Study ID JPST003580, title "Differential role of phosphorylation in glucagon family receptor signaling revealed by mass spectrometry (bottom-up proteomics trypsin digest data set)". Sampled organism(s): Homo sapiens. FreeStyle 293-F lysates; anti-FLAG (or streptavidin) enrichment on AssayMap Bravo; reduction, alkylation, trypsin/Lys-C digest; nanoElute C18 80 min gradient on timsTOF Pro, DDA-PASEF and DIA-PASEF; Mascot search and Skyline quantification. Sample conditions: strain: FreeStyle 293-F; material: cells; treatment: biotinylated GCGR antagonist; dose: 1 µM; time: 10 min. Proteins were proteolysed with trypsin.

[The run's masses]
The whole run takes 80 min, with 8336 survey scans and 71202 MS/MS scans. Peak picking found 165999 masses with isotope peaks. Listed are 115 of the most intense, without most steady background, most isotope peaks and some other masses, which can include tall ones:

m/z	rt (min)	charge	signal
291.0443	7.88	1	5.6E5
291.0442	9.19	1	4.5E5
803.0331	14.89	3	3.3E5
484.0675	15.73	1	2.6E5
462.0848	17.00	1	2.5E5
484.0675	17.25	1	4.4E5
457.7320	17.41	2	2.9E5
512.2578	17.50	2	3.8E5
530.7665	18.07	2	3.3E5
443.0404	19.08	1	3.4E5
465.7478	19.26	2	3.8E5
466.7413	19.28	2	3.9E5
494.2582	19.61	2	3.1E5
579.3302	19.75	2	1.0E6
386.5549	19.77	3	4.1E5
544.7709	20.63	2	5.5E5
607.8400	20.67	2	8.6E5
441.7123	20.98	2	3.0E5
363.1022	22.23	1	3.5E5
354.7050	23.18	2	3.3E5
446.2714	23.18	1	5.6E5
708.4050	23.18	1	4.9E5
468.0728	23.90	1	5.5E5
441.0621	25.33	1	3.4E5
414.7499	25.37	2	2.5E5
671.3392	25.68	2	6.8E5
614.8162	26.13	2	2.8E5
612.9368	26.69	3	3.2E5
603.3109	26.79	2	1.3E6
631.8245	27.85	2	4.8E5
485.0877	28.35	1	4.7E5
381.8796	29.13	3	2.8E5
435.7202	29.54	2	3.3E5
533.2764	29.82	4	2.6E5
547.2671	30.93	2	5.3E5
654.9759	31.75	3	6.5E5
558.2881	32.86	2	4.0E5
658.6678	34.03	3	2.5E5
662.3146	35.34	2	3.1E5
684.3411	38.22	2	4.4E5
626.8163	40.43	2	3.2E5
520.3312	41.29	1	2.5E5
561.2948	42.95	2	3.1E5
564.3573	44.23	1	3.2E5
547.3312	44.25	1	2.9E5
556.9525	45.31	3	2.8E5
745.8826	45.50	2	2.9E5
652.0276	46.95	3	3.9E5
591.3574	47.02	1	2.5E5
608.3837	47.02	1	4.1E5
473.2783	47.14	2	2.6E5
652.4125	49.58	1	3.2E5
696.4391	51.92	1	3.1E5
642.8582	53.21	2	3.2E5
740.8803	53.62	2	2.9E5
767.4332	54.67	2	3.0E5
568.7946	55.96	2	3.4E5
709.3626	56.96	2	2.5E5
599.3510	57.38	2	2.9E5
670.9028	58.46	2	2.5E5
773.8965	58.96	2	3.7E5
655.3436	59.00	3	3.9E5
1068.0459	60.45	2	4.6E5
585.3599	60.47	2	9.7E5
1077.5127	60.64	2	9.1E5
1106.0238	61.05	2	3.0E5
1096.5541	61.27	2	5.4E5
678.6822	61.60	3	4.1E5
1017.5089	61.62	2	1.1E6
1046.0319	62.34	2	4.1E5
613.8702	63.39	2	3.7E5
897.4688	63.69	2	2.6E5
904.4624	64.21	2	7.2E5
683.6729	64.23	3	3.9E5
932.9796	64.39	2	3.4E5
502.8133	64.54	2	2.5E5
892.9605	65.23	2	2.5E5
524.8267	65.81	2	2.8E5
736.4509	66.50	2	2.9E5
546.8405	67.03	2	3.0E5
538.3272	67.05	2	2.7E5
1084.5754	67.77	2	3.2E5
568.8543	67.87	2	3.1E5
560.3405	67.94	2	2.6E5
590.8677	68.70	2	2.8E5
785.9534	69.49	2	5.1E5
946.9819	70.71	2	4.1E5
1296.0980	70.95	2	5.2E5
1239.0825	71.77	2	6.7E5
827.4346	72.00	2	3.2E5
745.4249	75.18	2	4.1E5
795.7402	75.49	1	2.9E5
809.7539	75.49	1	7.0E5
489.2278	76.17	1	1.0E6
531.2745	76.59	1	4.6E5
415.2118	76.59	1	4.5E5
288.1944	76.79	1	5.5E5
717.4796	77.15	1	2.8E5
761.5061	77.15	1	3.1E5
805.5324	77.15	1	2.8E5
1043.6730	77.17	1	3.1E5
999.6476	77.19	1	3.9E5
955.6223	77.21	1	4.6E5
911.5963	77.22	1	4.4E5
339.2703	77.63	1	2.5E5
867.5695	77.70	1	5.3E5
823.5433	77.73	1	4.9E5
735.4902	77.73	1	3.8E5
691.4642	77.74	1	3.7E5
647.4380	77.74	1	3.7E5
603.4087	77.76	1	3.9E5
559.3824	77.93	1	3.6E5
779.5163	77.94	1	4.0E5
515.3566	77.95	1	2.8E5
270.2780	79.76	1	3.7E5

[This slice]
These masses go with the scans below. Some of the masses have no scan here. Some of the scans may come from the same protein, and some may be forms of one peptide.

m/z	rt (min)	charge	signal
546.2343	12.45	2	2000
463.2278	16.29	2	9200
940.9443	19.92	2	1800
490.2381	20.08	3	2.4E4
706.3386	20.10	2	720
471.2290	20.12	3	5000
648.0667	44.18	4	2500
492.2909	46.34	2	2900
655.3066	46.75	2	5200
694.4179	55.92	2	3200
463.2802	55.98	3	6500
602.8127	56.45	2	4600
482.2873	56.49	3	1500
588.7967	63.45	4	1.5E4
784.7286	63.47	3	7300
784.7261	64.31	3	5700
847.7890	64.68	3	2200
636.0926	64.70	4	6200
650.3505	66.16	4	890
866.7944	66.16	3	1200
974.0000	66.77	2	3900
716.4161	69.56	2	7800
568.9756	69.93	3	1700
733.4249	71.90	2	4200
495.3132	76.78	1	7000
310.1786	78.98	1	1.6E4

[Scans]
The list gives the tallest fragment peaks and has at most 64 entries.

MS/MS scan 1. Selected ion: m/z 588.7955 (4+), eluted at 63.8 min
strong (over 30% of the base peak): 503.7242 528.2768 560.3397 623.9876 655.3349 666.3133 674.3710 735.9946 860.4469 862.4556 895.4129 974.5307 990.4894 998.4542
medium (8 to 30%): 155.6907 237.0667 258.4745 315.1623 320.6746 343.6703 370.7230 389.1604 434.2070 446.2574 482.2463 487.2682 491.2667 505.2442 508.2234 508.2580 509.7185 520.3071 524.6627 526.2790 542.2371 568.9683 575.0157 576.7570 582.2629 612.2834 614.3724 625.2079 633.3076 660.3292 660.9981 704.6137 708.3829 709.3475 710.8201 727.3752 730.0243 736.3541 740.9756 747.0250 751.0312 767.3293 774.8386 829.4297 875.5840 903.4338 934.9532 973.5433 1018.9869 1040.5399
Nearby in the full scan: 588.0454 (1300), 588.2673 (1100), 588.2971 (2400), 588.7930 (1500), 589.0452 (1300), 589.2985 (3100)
Putative peptide: [Carbamidomethyl]-LNEQYEHASIHLWDLLEGK, 0.25; alternatively LNEQYEHASIH[Carbamidomethyl]LWDLLEGK, 0.05; alternatively LNEQYEH[Carbamidomethyl]ASIHLWDLLEGK, 0.05; alternatively other, 0.65
The peaks do not settle the modification site.
Labelled peaks, assuming the first:
- 315.1623: y3-H2O+
- 446.2574: y4+
- 487.2682: y8++
- 674.3710: y6+
- 860.4469: y7+
- 973.5433: y8+

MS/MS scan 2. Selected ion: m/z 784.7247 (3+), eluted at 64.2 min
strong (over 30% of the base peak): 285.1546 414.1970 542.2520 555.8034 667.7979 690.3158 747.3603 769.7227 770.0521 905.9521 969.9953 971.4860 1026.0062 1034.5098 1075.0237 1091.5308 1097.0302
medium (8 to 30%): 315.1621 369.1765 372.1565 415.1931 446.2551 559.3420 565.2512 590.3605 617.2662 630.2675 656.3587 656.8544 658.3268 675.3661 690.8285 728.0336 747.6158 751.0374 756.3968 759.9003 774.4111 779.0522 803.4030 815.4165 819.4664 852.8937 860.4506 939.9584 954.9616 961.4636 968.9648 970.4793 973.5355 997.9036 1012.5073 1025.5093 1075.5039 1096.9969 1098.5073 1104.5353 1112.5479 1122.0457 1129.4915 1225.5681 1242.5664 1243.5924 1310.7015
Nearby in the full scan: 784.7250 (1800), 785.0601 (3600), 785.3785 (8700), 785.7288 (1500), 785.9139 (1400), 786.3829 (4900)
Putative peptide: [Carbamidomethyl]-LNEQYEHASIHLWDLLEGK, 0.85; alternatively other, 0.15
Labelled peaks:
- 285.1546: b2+
- 315.1621: y3-H2O+
- 414.1970: b3+
- 415.1931: int. LWD
- 446.2551: y4+
- 542.2520: b4+
- 555.8034: y9++
- 559.3420: y5+
- 565.2512: b9++
- 656.3587: y6-H2O+
- 690.3158: b11++
- 759.9003: y13++
- 779.0522: parent-NH3+++
- 815.4165: y14-H2O++
- 860.4506: y7+
- 905.9521: y15++
- 961.4636: y16-NH3++
- 969.9953: y16++
- 973.5355: y8+
- 1025.5093: y17-H2O++
- 1026.0062: y17-NH3++
- 1034.5098: y17++
- 1075.0237: b17++
- 1091.5308: y18++
- 1129.4915: b9+
- 1225.5681: b10-NH3+
- 1242.5664: b10+
- 1310.7015: y11+

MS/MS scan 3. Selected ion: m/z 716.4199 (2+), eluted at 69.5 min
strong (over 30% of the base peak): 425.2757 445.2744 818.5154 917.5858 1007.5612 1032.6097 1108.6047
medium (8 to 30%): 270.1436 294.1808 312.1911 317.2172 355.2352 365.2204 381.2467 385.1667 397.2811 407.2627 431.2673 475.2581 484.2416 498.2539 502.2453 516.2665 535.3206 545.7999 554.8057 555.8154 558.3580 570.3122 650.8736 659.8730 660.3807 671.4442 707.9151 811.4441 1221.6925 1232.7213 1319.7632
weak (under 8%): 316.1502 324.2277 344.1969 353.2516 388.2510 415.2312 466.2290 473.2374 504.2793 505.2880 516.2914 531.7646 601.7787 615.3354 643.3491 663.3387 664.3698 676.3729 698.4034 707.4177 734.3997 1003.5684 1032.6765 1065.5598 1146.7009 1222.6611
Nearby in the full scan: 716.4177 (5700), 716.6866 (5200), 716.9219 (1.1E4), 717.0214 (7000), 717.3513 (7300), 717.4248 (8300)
Putative peptide: LPLTPVFEGLAFK, 0.99
Labelled peaks:
- 294.1808: y2+
- 312.1911: int. PLT
- 324.2277: b3+
- 344.1969: int. PVF
- 365.2204: y3+
- 397.2811: a4+
- 407.2627: b4-H2O+
- 425.2757: b4+
- 473.2374: int. PVFE
- 504.2793: y9++
- 535.3206: y5+
- 545.7999: y10-H2O++
- 554.8057: y10++
- 643.3491: int. PVFEGL
- 650.8736: y12-H2O++
- 659.8730: y12++
- 660.3807: y12++ iso1
- 664.3698: y6+
- 707.4177: parent-H2O++
- 707.9151: parent-NH3++
- 811.4441: y7+
- 1007.5612: y9+
- 1108.6047: y10+
- 1221.6925: y11+
Likely co-fragmented peptide: LSSLDVFIIGAVAK/2 at m/z 716.92, with y3+ 317.2172, y5+ 445.2744, b5+ 516.2665, y6+ 558.3580, b6+ 615.3354, y7+ 671.4442, y8+ 818.5154, y9+ 917.5858, y10+ 1032.6097, y12+ 1232.7213, y13+ 1319.7632

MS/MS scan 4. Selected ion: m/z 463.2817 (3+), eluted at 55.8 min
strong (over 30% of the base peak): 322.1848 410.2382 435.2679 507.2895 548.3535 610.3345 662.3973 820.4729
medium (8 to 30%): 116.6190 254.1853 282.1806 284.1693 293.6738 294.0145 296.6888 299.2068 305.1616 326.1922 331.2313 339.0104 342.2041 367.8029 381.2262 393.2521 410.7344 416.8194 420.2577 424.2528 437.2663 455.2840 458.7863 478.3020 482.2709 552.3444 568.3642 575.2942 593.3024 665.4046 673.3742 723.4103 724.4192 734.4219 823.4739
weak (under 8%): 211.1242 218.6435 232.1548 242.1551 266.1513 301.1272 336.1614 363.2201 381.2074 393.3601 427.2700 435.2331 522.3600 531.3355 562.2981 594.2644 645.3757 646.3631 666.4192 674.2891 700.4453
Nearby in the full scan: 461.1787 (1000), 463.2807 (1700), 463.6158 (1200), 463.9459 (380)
Putative peptide: LLLDIPLQTPHK, 0.99
Labelled peaks:
- 284.1693: y2+
- 381.2262: y3+
- 410.7344: y7++
- 437.2663: b4-H2O+
- 455.2840: b4+
- 482.2709: y4+
- 568.3642: b5+
- 593.3024: y5-NH3+
- 610.3345: y5+
- 723.4103: y6+
- 820.4729: y7+

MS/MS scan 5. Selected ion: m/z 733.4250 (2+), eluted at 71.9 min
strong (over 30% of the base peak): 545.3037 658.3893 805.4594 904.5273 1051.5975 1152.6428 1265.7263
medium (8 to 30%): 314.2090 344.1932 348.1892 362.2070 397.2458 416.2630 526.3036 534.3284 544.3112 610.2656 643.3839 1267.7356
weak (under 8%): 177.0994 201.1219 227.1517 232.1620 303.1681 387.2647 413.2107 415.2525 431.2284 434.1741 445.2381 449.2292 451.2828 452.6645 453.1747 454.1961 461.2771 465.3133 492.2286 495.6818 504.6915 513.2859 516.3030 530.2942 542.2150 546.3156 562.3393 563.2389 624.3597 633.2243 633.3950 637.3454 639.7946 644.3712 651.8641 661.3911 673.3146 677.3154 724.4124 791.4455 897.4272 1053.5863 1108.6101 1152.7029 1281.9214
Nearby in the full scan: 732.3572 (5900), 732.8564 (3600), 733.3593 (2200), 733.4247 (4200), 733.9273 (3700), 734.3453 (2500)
Putative peptide: TVLTFVFLEQLR, 0.99
Labelled peaks:
- 201.1219: b2+
- 314.2090: b3+
- 362.2070: int. LTF
- 397.2458: b4-H2O+
- 415.2525: b4+
- 416.2630: y3+
- 461.2771: int. VLTF
- 526.3036: y8++
- 544.3112: b5-H2O+
- 545.3037: y4+
- 624.3597: y10-H2O++
- 633.3950: a6+
- 643.3839: b6-H2O+
- 658.3893: y5+
- 661.3911: b6+
- 724.4124: parent-H2O++
- 805.4594: y6+
- 904.5273: y7+
- 1051.5975: y8+
- 1152.6428: y9+
- 1265.7263: y10+

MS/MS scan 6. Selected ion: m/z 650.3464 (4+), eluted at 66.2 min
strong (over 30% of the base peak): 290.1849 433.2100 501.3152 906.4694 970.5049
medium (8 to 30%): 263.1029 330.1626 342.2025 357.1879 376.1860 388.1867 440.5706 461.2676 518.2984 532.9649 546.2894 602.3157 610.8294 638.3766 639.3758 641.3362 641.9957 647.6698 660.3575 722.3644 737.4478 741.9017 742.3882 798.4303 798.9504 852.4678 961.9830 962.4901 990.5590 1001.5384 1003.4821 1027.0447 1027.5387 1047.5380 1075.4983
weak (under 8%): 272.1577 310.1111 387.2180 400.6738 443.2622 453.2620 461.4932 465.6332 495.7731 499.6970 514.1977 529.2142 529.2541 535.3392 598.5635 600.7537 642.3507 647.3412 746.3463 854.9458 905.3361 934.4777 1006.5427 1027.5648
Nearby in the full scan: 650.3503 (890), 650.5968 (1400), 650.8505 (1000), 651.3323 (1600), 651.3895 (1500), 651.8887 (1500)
Putative peptide: [Carbamidomethyl]-LFDLIQSELYVRPDDVHVNIR, 0.65; alternatively other, 0.35
Labelled peaks:
- 263.1029: int. FD
- 290.1849: a2+
- 342.2025: int. DLI
- 376.1860: int. FDL
- 433.2100: b3+
- 440.5706: y11+++
- 501.3152: y4+
- 518.2984: a4+
- 546.2894: b4+
- 602.3157: y10-NH3++
- 610.8294: y10++
- 638.3766: y5+
- 647.3412: y16+++
- 647.6698: y16+++ iso1
- 660.3575: y11++
- 737.4478: y6+
- 741.9017: y12++
- 798.4303: y13++
- 852.4678: y7+
- 906.4694: y15++
- 961.9830: y16-NH3++
- 970.5049: y16++
- 1027.0447: y17++
- 1027.5387: y17++ iso1
- 1047.5380: y9-NH3+

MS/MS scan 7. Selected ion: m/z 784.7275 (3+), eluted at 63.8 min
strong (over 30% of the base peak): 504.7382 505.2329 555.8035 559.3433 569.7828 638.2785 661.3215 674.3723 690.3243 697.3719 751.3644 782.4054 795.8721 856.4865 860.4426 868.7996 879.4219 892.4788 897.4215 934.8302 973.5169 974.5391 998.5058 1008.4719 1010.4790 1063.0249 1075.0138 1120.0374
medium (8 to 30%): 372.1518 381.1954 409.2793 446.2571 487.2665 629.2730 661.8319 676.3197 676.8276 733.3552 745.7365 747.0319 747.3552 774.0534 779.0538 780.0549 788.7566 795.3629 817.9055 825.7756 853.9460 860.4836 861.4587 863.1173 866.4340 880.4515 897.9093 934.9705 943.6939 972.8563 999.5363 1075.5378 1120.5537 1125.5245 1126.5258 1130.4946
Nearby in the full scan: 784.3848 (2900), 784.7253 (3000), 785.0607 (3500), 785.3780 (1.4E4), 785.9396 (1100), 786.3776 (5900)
The same precursor as scan 2 and at about the same time. A modification may sit on another residue here, which would move the fragments between the two sites. Recurring here: scan 2's b11++, b17++, y4+, y5+, y7+, y8+ and y9++.
Putative peptide: LNEQYEH[Carbamidomethyl]ASIHLWDLLEGK, 0.55; alternatively LNEQYE[Carbamidomethyl]HASIHLWDLLEGK, 0.10; alternatively LNEQYEHASIH[Carbamidomethyl]LWDLLEGK, 0.10; alternatively other, 0.25
The peaks do not settle the modification site.
Labelled peaks, assuming the first:
- 372.1518: int. NEQ
- 446.2571: y4+
- 487.2665: y8++
- 555.8035: y9++
- 559.3433: y5+
- 674.3723: y6+
- 690.3243: b11++
- 747.0319: y18+++
- 779.0538: parent-NH3+++
- 860.4426: y7+
- 897.4215: b14++
- 973.5169: y8+
- 998.5058: y16++
- 1063.0249: y17++
- 1075.0138: b17++
- 1120.0374: y18++

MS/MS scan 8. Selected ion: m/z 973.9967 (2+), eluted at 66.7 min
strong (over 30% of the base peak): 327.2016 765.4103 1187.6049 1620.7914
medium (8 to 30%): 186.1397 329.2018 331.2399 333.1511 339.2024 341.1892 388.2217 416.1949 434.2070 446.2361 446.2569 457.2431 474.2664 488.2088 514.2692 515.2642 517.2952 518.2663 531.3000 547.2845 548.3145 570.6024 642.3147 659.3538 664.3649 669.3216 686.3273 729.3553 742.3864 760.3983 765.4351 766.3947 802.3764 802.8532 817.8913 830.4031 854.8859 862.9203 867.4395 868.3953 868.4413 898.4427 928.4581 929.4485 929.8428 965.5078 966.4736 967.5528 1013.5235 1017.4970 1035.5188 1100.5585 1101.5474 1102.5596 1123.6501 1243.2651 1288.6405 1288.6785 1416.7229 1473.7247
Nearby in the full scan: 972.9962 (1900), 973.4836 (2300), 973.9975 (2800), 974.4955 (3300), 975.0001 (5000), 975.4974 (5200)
Putative peptide: [Carbamidomethyl]-GVIFGQTSSTFTFADLAK, 0.70; alternatively other, 0.30
Labelled peaks:
- 327.2016: b3+
- 331.2399: y3+
- 446.2361: int. IFGQ
- 446.2569: y4+
- 474.2664: b4+
- 517.2952: y5+
- 531.3000: b5+
- 642.3147: b6-NH3+
- 659.3538: b6+
- 664.3649: y6+
- 742.3864: b7-H2O+
- 760.3983: b7+
- 765.4103: y7+
- 802.3764: y15-NH3++
- 830.4031: b8-NH3+
- 867.4395: y16++
- 1013.5235: y9+
- 1017.4970: b10-H2O+
- 1035.5188: b10+
- 1100.5585: y10+
- 1187.6049: y11+
- 1288.6405: y12+
- 1416.7229: y13+
- 1473.7247: y14+
- 1620.7914: y15+

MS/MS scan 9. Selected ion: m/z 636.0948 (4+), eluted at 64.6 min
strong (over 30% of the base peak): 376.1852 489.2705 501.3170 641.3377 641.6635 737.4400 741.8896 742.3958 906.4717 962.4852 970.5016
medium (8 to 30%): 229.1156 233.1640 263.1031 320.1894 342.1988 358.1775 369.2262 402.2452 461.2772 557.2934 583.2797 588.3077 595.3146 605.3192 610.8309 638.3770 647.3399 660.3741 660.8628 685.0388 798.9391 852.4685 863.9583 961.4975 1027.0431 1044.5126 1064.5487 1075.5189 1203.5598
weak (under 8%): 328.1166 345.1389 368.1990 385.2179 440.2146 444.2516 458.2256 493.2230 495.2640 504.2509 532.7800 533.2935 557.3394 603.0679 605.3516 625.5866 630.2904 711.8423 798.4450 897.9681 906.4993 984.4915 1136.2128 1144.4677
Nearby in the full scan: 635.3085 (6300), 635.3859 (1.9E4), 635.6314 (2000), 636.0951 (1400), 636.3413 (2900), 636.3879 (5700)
Putative peptide: LFDLIQSELYVRPDDVHVNIR, 0.99
Labelled peaks:
- 233.1640: a2+
- 263.1031: int. FD
- 328.1166: int. PDD
- 345.1389: int. QSE
- 358.1775: b3-H2O+
- 369.2262: y6++
- 376.1852: b3+
- 385.2179: y3-NH3+
- 402.2452: y3+
- 458.2256: int. IQSE
- 461.2772: a4+
- 489.2705: b4+
- 501.3170: y4+
- 532.7800: y9++
- 610.8309: y10++
- 638.3770: y5+
- 647.3399: y16+++
- 660.3741: y11++
- 685.0388: y17+++
- 737.4400: y6+
- 741.8896: y12++
- 742.3958: y12++ iso1
- 798.4450: y13++
- 852.4685: y7+
- 897.9681: y15-NH3++
- 906.4717: y15++
- 961.4975: y16-H2O++
- 970.5016: y16++
- 1027.0431: y17++
- 1064.5487: y9+

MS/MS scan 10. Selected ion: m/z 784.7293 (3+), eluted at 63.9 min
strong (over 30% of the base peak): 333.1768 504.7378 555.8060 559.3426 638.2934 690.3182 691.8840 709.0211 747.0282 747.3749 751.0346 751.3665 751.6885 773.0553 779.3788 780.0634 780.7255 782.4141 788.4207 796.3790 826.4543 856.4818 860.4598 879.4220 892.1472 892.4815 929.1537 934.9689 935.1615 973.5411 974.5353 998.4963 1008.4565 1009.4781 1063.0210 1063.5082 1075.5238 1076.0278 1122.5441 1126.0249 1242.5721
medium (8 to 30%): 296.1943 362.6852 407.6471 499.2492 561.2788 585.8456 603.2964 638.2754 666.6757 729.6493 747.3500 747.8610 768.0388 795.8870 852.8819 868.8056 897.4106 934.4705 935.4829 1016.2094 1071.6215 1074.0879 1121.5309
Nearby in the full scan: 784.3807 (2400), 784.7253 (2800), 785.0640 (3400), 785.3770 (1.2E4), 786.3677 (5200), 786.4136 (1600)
Same precursor as scan 2 and at about the same time. A modification may sit on another residue here, which would move the fragments between the two sites. Recurring here: that scan's b10+, b11++, y5+, y7+, y8+ and y9++.
Putative peptide: LNEQYEH[Carbamidomethyl]ASIHLWDLLEGK, 0.70; alternatively other, 0.30
Labelled peaks:
- 333.1768: y3+
- 555.8060: y9++
- 559.3426: y5+
- 690.3182: b11++
- 709.0211: y17+++
- 747.0282: y18+++
- 788.4207: y13++
- 860.4598: y7+
- 897.4106: b14++
- 934.4705: y15++
- 934.9689: y15++ iso1
- 973.5411: y8+
- 998.4963: y16++
- 1063.0210: y17++
- 1242.5721: b10+

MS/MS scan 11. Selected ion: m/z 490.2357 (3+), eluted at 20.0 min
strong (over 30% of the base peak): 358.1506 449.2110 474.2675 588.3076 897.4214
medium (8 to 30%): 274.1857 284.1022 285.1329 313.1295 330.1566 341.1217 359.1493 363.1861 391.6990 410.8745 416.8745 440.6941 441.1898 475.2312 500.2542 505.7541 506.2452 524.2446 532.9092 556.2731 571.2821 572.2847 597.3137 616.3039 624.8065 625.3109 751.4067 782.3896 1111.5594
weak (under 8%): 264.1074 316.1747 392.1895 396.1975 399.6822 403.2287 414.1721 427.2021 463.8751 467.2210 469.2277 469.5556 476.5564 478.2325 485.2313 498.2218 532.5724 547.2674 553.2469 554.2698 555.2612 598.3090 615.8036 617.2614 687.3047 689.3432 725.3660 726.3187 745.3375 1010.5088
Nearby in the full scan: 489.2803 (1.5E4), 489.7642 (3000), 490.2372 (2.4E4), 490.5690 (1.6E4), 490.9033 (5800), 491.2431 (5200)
Putative peptide: unassigned

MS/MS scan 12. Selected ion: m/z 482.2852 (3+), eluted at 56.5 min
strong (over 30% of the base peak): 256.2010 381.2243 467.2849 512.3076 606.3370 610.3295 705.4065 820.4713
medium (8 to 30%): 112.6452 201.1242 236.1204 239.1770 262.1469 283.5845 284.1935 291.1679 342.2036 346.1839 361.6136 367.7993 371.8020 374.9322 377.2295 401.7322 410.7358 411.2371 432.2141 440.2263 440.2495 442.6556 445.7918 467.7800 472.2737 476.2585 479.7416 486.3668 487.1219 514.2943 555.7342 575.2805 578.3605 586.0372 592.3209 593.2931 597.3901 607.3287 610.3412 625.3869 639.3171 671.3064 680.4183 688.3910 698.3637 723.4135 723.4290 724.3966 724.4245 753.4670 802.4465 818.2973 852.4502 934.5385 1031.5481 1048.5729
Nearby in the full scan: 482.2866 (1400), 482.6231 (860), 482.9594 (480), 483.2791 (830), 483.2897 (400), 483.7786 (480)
Relative to scan 4, the neutral mass is about 57.01 Da heavier. Shared peaks include scan 4's y3+, y5+, y6+, y7+ and y7++. Shifted by that mass: that scan's b4+ to 512.3076, b5+ to 625.3869.
Putative peptide: [Carbamidomethyl]-LLLDIPLQTPHK, 0.75; alternatively other, 0.25
Labelled peaks:
- 256.2010: a2+
- 284.1935: b2+
- 342.2036: int. LLD
- 381.2243: y3+
- 401.7322: y7-H2O++
- 410.7358: y7++
- 440.2495: int. PLQT
- 467.2849: y8++
- 512.3076: b4+
- 592.3209: y5-H2O+
- 593.2931: y5-NH3+
- 610.3295: y5+
- 625.3869: b5+
- 705.4065: y6-H2O+
- 723.4135: y6+
- 802.4465: y7-H2O+
- 820.4713: y7+
- 1031.5481: y9-NH3+
- 1048.5729: y9+

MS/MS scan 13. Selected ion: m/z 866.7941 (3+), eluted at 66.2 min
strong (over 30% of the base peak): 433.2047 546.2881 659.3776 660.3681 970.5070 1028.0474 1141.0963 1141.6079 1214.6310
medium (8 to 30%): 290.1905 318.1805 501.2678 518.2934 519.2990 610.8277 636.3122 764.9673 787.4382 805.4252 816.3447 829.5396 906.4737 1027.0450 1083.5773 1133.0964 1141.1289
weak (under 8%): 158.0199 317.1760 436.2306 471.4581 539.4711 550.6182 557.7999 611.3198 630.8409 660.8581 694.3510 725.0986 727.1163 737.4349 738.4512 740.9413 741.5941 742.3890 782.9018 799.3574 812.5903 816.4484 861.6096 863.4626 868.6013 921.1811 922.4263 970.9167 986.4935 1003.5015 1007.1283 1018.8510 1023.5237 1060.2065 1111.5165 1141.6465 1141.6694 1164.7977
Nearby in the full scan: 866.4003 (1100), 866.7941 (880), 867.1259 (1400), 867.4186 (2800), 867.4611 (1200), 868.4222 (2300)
Relative to scan 9, this peptide measures about 57.01 Da heavier. Shared peaks include that scan's y6+, y10++, y11++, y15++, y16++ and y17++. Moved by the same mass: that scan's b3+ to 433.2047, b4+ to 546.2881.
Putative peptide: [Carbamidomethyl]-LFDLIQSELYVRPDDVHVNIR, 0.85; alternatively other, 0.15
Labelled peaks:
- 290.1905: a2+
- 318.1805: b2+
- 433.2047: b3+
- 518.2934: a4+
- 546.2881: b4+
- 610.8277: y10++
- 659.3776: b5+
- 660.3681: y11++
- 737.4349: y6+
- 787.4382: b6+
- 816.4484: b13++
- 906.4737: y15++
- 970.5070: y16++
- 986.4935: b8-NH3+
- 1003.5015: b8+
- 1027.0450: y17++
- 1083.5773: y18++
- 1141.0963: y19++
- 1141.6079: y19++ iso1
- 1214.6310: y20++

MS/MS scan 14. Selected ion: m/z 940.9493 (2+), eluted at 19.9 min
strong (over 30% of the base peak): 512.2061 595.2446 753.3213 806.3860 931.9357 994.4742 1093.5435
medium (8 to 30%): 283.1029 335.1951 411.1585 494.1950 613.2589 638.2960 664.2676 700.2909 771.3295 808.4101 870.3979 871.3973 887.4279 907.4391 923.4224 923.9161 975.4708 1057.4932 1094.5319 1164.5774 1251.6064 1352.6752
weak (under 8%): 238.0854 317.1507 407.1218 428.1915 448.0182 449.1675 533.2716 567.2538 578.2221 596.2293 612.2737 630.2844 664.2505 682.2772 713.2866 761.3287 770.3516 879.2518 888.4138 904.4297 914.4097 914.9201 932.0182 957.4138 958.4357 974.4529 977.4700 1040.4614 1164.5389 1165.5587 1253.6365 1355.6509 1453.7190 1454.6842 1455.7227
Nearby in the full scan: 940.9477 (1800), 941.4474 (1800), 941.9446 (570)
Putative peptide: [Carbamidomethyl]-QNQTTSAVSTPASSETSK, 0.25; alternatively other, 0.75
Labelled peaks:
- 283.1029: b2-NH3+
- 335.1951: y3+
- 411.1585: b3-NH3+
- 428.1915: b3+
- 512.2061: b4-NH3+
- 612.2737: b5-H2O+
- 613.2589: b5-NH3+
- 630.2844: b5+
- 638.2960: y6+
- 700.2909: b6-NH3+
- 770.3516: b7-H2O+
- 771.3295: b7-NH3+
- 806.3860: y8+
- 870.3979: b8-NH3+
- 887.4279: b8+
- 907.4391: y9+
- 931.9357: parent-H2O++
- 957.4138: b9-NH3+
- 974.4529: b9+
- 994.4742: y10+
- 1057.4932: b10-H2O+
- 1093.5435: y11+
- 1164.5774: y12+
- 1251.6064: y13+
- 1352.6752: y14+
- 1453.7190: y15+

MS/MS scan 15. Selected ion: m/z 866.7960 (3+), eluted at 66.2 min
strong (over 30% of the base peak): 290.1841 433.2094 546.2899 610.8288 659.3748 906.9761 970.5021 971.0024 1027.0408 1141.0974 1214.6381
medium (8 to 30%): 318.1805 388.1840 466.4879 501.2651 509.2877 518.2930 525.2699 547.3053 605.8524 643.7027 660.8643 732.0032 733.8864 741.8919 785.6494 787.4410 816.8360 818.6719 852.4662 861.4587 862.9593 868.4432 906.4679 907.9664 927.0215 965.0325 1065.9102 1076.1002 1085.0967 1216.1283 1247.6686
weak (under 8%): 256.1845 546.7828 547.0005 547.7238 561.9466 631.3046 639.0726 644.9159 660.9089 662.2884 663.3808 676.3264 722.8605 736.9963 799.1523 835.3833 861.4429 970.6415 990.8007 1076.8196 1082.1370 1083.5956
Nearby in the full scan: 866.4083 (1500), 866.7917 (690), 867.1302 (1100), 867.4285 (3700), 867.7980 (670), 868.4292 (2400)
Same precursor as scan 13 and at about the same time. Recurring here: that scan's b6+, y10++, y15++, y16++, y17++, y18++, y19++ and y20++.
Putative peptide: [Carbamidomethyl]-LFDLIQSELYVRPDDVHVNIR, 0.85; alternatively other, 0.15
Labelled peaks:
- 290.1841: a2+
- 318.1805: b2+
- 433.2094: b3+
- 518.2930: a4+
- 546.2899: b4+
- 610.8288: y10++
- 659.3748: b5+
- 741.8919: y12++
- 787.4410: b6+
- 852.4662: y7+
- 862.9593: y14++
- 906.4679: y15++
- 970.5021: y16++
- 971.0024: y16++ iso1
- 1027.0408: y17++
- 1083.5956: y18++
- 1141.0974: y19++
- 1214.6381: y20++

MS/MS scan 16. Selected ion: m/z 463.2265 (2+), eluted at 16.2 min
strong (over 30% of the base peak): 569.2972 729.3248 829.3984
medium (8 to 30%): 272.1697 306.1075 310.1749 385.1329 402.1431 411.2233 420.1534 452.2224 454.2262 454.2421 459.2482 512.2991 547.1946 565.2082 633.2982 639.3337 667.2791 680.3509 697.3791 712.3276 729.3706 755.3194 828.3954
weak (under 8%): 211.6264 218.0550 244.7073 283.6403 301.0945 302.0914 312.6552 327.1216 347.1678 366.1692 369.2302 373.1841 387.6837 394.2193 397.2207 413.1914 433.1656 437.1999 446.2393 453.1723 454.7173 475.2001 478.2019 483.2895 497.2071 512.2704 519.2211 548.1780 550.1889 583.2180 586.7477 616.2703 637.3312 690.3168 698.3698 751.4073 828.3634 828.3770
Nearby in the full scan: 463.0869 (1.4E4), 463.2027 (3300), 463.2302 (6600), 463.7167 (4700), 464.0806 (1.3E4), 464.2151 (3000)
Putative peptide: PVC[Carbamidomethyl]GTTYK, 0.99
Labelled peaks:
- 310.1749: y2+
- 411.2233: y3+
- 420.1534: int. C[Carbamidomethyl]GTT
- 454.2262: parent-H2O++
- 454.7173: parent-NH3++
- 512.2704: y4+
- 569.2972: y5+
- 616.2703: b6+
- 729.3248: y6+
- 828.3954: y7+

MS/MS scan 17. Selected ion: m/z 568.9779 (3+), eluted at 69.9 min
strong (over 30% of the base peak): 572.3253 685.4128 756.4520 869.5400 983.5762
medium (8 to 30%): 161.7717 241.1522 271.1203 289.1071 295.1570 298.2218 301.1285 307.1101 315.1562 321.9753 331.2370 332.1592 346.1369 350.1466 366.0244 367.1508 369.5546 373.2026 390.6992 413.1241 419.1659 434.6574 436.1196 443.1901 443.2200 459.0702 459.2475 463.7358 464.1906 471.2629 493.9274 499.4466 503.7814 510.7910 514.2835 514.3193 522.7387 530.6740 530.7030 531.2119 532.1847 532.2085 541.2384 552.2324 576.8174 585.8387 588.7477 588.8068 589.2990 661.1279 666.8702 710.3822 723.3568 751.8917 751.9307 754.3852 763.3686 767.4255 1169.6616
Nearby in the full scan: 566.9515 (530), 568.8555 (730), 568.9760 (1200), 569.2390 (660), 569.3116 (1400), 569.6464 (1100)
Putative peptide: SVVSYWNLALIFHR, 0.99
Labelled peaks:
- 295.1570: y2-NH3+
- 301.1285: int. WN
- 373.2026: b4+
- 459.2475: y3+
- 464.1906: int. YWN
- 572.3253: y4+
- 576.8174: y9-NH3++
- 666.8702: y10++
- 685.4128: y5+
- 710.3822: y11++
- 756.4520: y6+
- 869.5400: y7+
- 983.5762: y8+
- 1169.6616: y9+

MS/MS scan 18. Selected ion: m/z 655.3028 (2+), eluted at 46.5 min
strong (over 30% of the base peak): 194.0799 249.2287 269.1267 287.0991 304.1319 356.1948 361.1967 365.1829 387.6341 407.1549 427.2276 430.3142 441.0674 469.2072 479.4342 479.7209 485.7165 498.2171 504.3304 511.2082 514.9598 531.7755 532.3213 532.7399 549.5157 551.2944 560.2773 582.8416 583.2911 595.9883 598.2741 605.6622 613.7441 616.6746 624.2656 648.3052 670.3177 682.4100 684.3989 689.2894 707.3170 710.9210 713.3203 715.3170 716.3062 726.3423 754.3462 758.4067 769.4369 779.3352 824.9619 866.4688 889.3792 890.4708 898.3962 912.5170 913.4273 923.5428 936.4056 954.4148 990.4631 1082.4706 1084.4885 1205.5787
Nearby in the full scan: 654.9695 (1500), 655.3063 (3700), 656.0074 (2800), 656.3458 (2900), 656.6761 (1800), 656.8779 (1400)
Putative peptide: NLQQE[Carbamidomethyl]FWC[Carbamidomethyl]K, 0.35; alternatively NLQEAEEWYK, 0.10; alternatively other, 0.55
More than one sequence is compatible with the scan.
Labelled peaks, assuming the first:
- 356.1948: b3+
- 532.7399: y7-H2O++
- 598.2741: y8++
- 670.3177: b5+
- 936.4056: y6-H2O+
- 954.4148: y6+
- 1082.4706: y7+

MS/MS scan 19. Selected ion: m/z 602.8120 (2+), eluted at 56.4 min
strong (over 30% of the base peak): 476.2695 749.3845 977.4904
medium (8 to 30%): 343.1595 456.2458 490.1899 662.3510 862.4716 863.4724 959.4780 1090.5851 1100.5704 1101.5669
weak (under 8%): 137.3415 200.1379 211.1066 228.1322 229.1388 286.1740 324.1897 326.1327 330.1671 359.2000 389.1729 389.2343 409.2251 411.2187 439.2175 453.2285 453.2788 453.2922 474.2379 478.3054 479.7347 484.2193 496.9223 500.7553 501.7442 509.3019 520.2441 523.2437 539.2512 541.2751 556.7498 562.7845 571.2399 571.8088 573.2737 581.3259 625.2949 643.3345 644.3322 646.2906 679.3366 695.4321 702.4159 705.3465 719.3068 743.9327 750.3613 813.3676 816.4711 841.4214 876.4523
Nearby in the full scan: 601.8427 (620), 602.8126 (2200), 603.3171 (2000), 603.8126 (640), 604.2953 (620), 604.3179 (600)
Putative peptide: NLDLSWSELK, 0.99
Labelled peaks:
- 200.1379: a2+
- 211.1066: b2-NH3+
- 228.1322: b2+
- 326.1327: b3-NH3+
- 330.1671: int. SEL
- 343.1595: b3+
- 389.2343: y3+
- 439.2175: b4-NH3+
- 456.2458: b4+
- 476.2695: y4+
- 490.1899: int. SWSE
- 644.3322: y5-H2O+
- 662.3510: y5+
- 749.3845: y6+
- 862.4716: y7+
- 863.4724: y7+ iso1
- 959.4780: y8-H2O+
- 977.4904: y8+
- 1090.5851: y9+

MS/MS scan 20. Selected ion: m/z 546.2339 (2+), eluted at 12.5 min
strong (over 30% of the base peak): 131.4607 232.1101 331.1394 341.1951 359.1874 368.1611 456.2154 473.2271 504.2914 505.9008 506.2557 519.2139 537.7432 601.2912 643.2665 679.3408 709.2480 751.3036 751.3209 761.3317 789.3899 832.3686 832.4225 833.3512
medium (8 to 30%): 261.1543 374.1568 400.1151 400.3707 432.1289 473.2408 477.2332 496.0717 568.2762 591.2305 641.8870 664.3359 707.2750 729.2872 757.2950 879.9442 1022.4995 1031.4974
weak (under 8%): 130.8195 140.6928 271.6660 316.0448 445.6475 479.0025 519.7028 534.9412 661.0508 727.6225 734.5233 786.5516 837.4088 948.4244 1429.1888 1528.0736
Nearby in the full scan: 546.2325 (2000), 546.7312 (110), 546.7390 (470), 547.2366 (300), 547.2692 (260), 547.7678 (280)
Putative peptide: C[Carbamidomethyl]VAC[Carbamidomethyl]QNPDK, 0.99
Labelled peaks:
- 232.1101: a2+
- 331.1394: b3+
- 359.1874: y3+
- 456.2154: y4-NH3+
- 473.2408: y4+
- 601.2912: y5+
- 761.3317: y6+
- 832.3686: y7+

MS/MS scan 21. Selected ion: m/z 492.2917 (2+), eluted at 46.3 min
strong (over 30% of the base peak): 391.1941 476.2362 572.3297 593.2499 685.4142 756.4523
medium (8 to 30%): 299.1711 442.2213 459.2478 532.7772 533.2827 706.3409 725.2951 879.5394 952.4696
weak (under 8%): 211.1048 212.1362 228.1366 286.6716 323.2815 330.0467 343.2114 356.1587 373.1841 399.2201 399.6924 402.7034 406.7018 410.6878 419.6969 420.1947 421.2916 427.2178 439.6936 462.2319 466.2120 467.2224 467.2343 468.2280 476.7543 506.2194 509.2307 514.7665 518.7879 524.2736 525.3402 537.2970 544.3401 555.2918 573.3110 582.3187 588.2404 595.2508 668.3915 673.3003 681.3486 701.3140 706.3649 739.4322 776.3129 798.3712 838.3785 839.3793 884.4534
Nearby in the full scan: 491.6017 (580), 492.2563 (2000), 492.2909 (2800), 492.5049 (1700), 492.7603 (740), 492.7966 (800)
Relative to scan 17, this peptide measures about 721.34 Da lighter. Shared peaks include that scan's y3+, y4+, y5+ and y6+.
Putative peptide: NLALIFHR, 0.95
Labelled peaks:
- 211.1048: b2-NH3+
- 228.1366: b2+
- 286.6716: y4++
- 299.1711: b3+
- 343.2114: y5++
- 442.2213: y3-NH3+
- 459.2478: y3+
- 525.3402: b5+
- 572.3297: y4+
- 668.3915: y5-NH3+
- 685.4142: y5+
- 739.4322: y6-NH3+
- 756.4523: y6+

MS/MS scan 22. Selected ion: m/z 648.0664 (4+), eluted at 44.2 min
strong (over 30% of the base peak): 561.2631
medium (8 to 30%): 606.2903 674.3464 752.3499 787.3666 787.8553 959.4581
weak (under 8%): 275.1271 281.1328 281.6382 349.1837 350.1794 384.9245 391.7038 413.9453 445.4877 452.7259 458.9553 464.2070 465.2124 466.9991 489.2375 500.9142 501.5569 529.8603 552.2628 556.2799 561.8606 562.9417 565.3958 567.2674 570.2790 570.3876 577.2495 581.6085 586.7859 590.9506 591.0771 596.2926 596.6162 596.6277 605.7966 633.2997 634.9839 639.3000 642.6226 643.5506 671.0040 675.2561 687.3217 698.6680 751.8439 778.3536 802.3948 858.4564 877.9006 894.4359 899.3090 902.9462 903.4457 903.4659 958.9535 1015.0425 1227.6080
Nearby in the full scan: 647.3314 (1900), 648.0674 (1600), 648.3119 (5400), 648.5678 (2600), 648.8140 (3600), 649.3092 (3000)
Putative peptide: HHLDLGHNSQAYEALTQIPDSSR, 0.99
Labelled peaks:
- 275.1271: b2+
- 281.1328: y5++
- 349.1837: y3+
- 464.2070: y4+
- 501.5569: b13+++
- 561.2631: y5+
- 562.9417: b15+++
- 570.2790: b10++
- 596.6162: b16+++
- 605.7966: b11++
- 639.3000: b17+++
- 674.3464: y6+
- 687.3217: b12++
- 751.8439: b13++
- 752.3499: b13++ iso1
- 778.3536: b14-H2O++
- 787.3666: b14++
- 802.3948: y7+
- 894.4359: b16++
- 903.4457: y8+
- 958.9535: y17++
- 959.4581: y17++ iso1

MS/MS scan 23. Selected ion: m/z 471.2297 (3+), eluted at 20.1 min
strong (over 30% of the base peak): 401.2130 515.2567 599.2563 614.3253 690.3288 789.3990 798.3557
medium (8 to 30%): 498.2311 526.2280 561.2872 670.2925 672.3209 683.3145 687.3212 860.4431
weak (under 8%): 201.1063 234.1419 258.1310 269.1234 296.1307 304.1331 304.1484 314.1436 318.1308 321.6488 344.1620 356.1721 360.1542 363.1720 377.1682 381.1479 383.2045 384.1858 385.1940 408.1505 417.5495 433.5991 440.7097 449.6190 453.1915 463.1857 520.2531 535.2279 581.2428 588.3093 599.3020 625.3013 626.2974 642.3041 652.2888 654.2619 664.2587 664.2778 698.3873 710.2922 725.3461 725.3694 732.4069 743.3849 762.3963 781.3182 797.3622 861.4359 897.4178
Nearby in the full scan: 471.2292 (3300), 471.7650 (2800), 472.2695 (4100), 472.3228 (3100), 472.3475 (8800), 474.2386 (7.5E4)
Putative peptide: AFHNEAQVNPER, 0.99
Labelled peaks:
- 258.1310: y4++
- 356.1721: b3+
- 381.1479: int. HNE
- 383.2045: y3-H2O+
- 384.1858: y3-NH3+
- 401.2130: y3+
- 453.1915: b4-NH3+
- 498.2311: y4-NH3+
- 515.2567: y4+
- 581.2428: b5-H2O+
- 599.2563: b5+
- 614.3253: y5+
- 652.2888: b6-H2O+
- 670.2925: b6+
- 781.3182: b7-NH3+
- 798.3557: b7+
- 897.4178: b8+

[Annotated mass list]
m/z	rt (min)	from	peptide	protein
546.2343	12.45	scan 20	C[Carbamidomethyl]VAC[Carbamidomethyl]QNPDK	RANBP2
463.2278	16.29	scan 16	PVC[Carbamidomethyl]GTTYK	CAPRIN1
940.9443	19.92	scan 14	[Carbamidomethyl]-QNQTTSAVSTPASSETSK (only a guess)	RANBP2, if the peptide is right
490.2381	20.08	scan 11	unassigned	-
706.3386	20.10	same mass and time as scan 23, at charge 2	AFHNEAQVNPER	TCP1
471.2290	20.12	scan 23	AFHNEAQVNPER	TCP1
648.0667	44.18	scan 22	HHLDLGHNSQAYEALTQIPDSSR	NUP160
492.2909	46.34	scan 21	NLALIFHR	RANBP2 (or a close relative)
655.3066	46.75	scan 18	NLQQE[Carbamidomethyl]FWC[Carbamidomethyl]K (only a guess)	NUP160, if the peptide is right
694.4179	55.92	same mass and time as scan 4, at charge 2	LLLDIPLQTPHK	RANBP2 (or a close relative)
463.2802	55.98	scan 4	LLLDIPLQTPHK	RANBP2 (or a close relative)
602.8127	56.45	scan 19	NLDLSWSELK	NUP160
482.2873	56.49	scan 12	[Carbamidomethyl]-LLLDIPLQTPHK (uncertain)	RANBP2 (or a close relative), if the peptide is right
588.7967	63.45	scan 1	[Carbamidomethyl]-LNEQYEHASIHLWDLLEGK (only a guess)	CAPRIN1, if the peptide is right
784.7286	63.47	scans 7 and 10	LNEQYEH[Carbamidomethyl]ASIHLWDLLEGK (uncertain)	CAPRIN1, if the peptide is right
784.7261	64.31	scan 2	[Carbamidomethyl]-LNEQYEHASIHLWDLLEGK	CAPRIN1
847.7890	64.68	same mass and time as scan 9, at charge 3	LFDLIQSELYVRPDDVHVNIR	RANBP2 (or a close relative)
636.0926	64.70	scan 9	LFDLIQSELYVRPDDVHVNIR	RANBP2 (or a close relative)
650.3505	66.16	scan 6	[Carbamidomethyl]-LFDLIQSELYVRPDDVHVNIR (uncertain)	RANBP2 (or a close relative), if the peptide is right
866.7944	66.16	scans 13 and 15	[Carbamidomethyl]-LFDLIQSELYVRPDDVHVNIR	RANBP2 (or a close relative)
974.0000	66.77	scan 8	[Carbamidomethyl]-GVIFGQTSSTFTFADLAK (uncertain)	RANBP2, if the peptide is right
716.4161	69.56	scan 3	LPLTPVFEGLAFK	NUP160
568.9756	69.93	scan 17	SVVSYWNLALIFHR	RANBP2 (or a close relative)
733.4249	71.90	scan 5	TVLTFVFLEQLR	SLC25A10
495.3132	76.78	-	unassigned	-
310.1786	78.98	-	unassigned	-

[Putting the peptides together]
- Scans 2 and 16: 2 peptides of Caprin-1 (CAPRIN1, Q14444). These scans cover residues 203-221 and 224-231 of its 709 residues. Scans 1, 7 and 10 may belong here too.
- Scans 3, 19 and 22: 3 peptides of Nuclear pore complex protein Nup160 (NUP160, Q12769). These scans cover residues 486-495, 1007-1029 and 1237-1249 of its 1436 residues. Scan 18 may belong here too.
- Scans 4, 9, 13, 15, 17, 20 and 21: 5 peptides of E3 SUMO-protein ligase RanBP2 (RANBP2, P49792). These scans cover residues 150-170, 676-689, 1563-1571 and 2145-2156 of its 3224 residues. 4 of the peptides could also come from a close relative. Scans 6, 8, 12 and 14 may belong here too.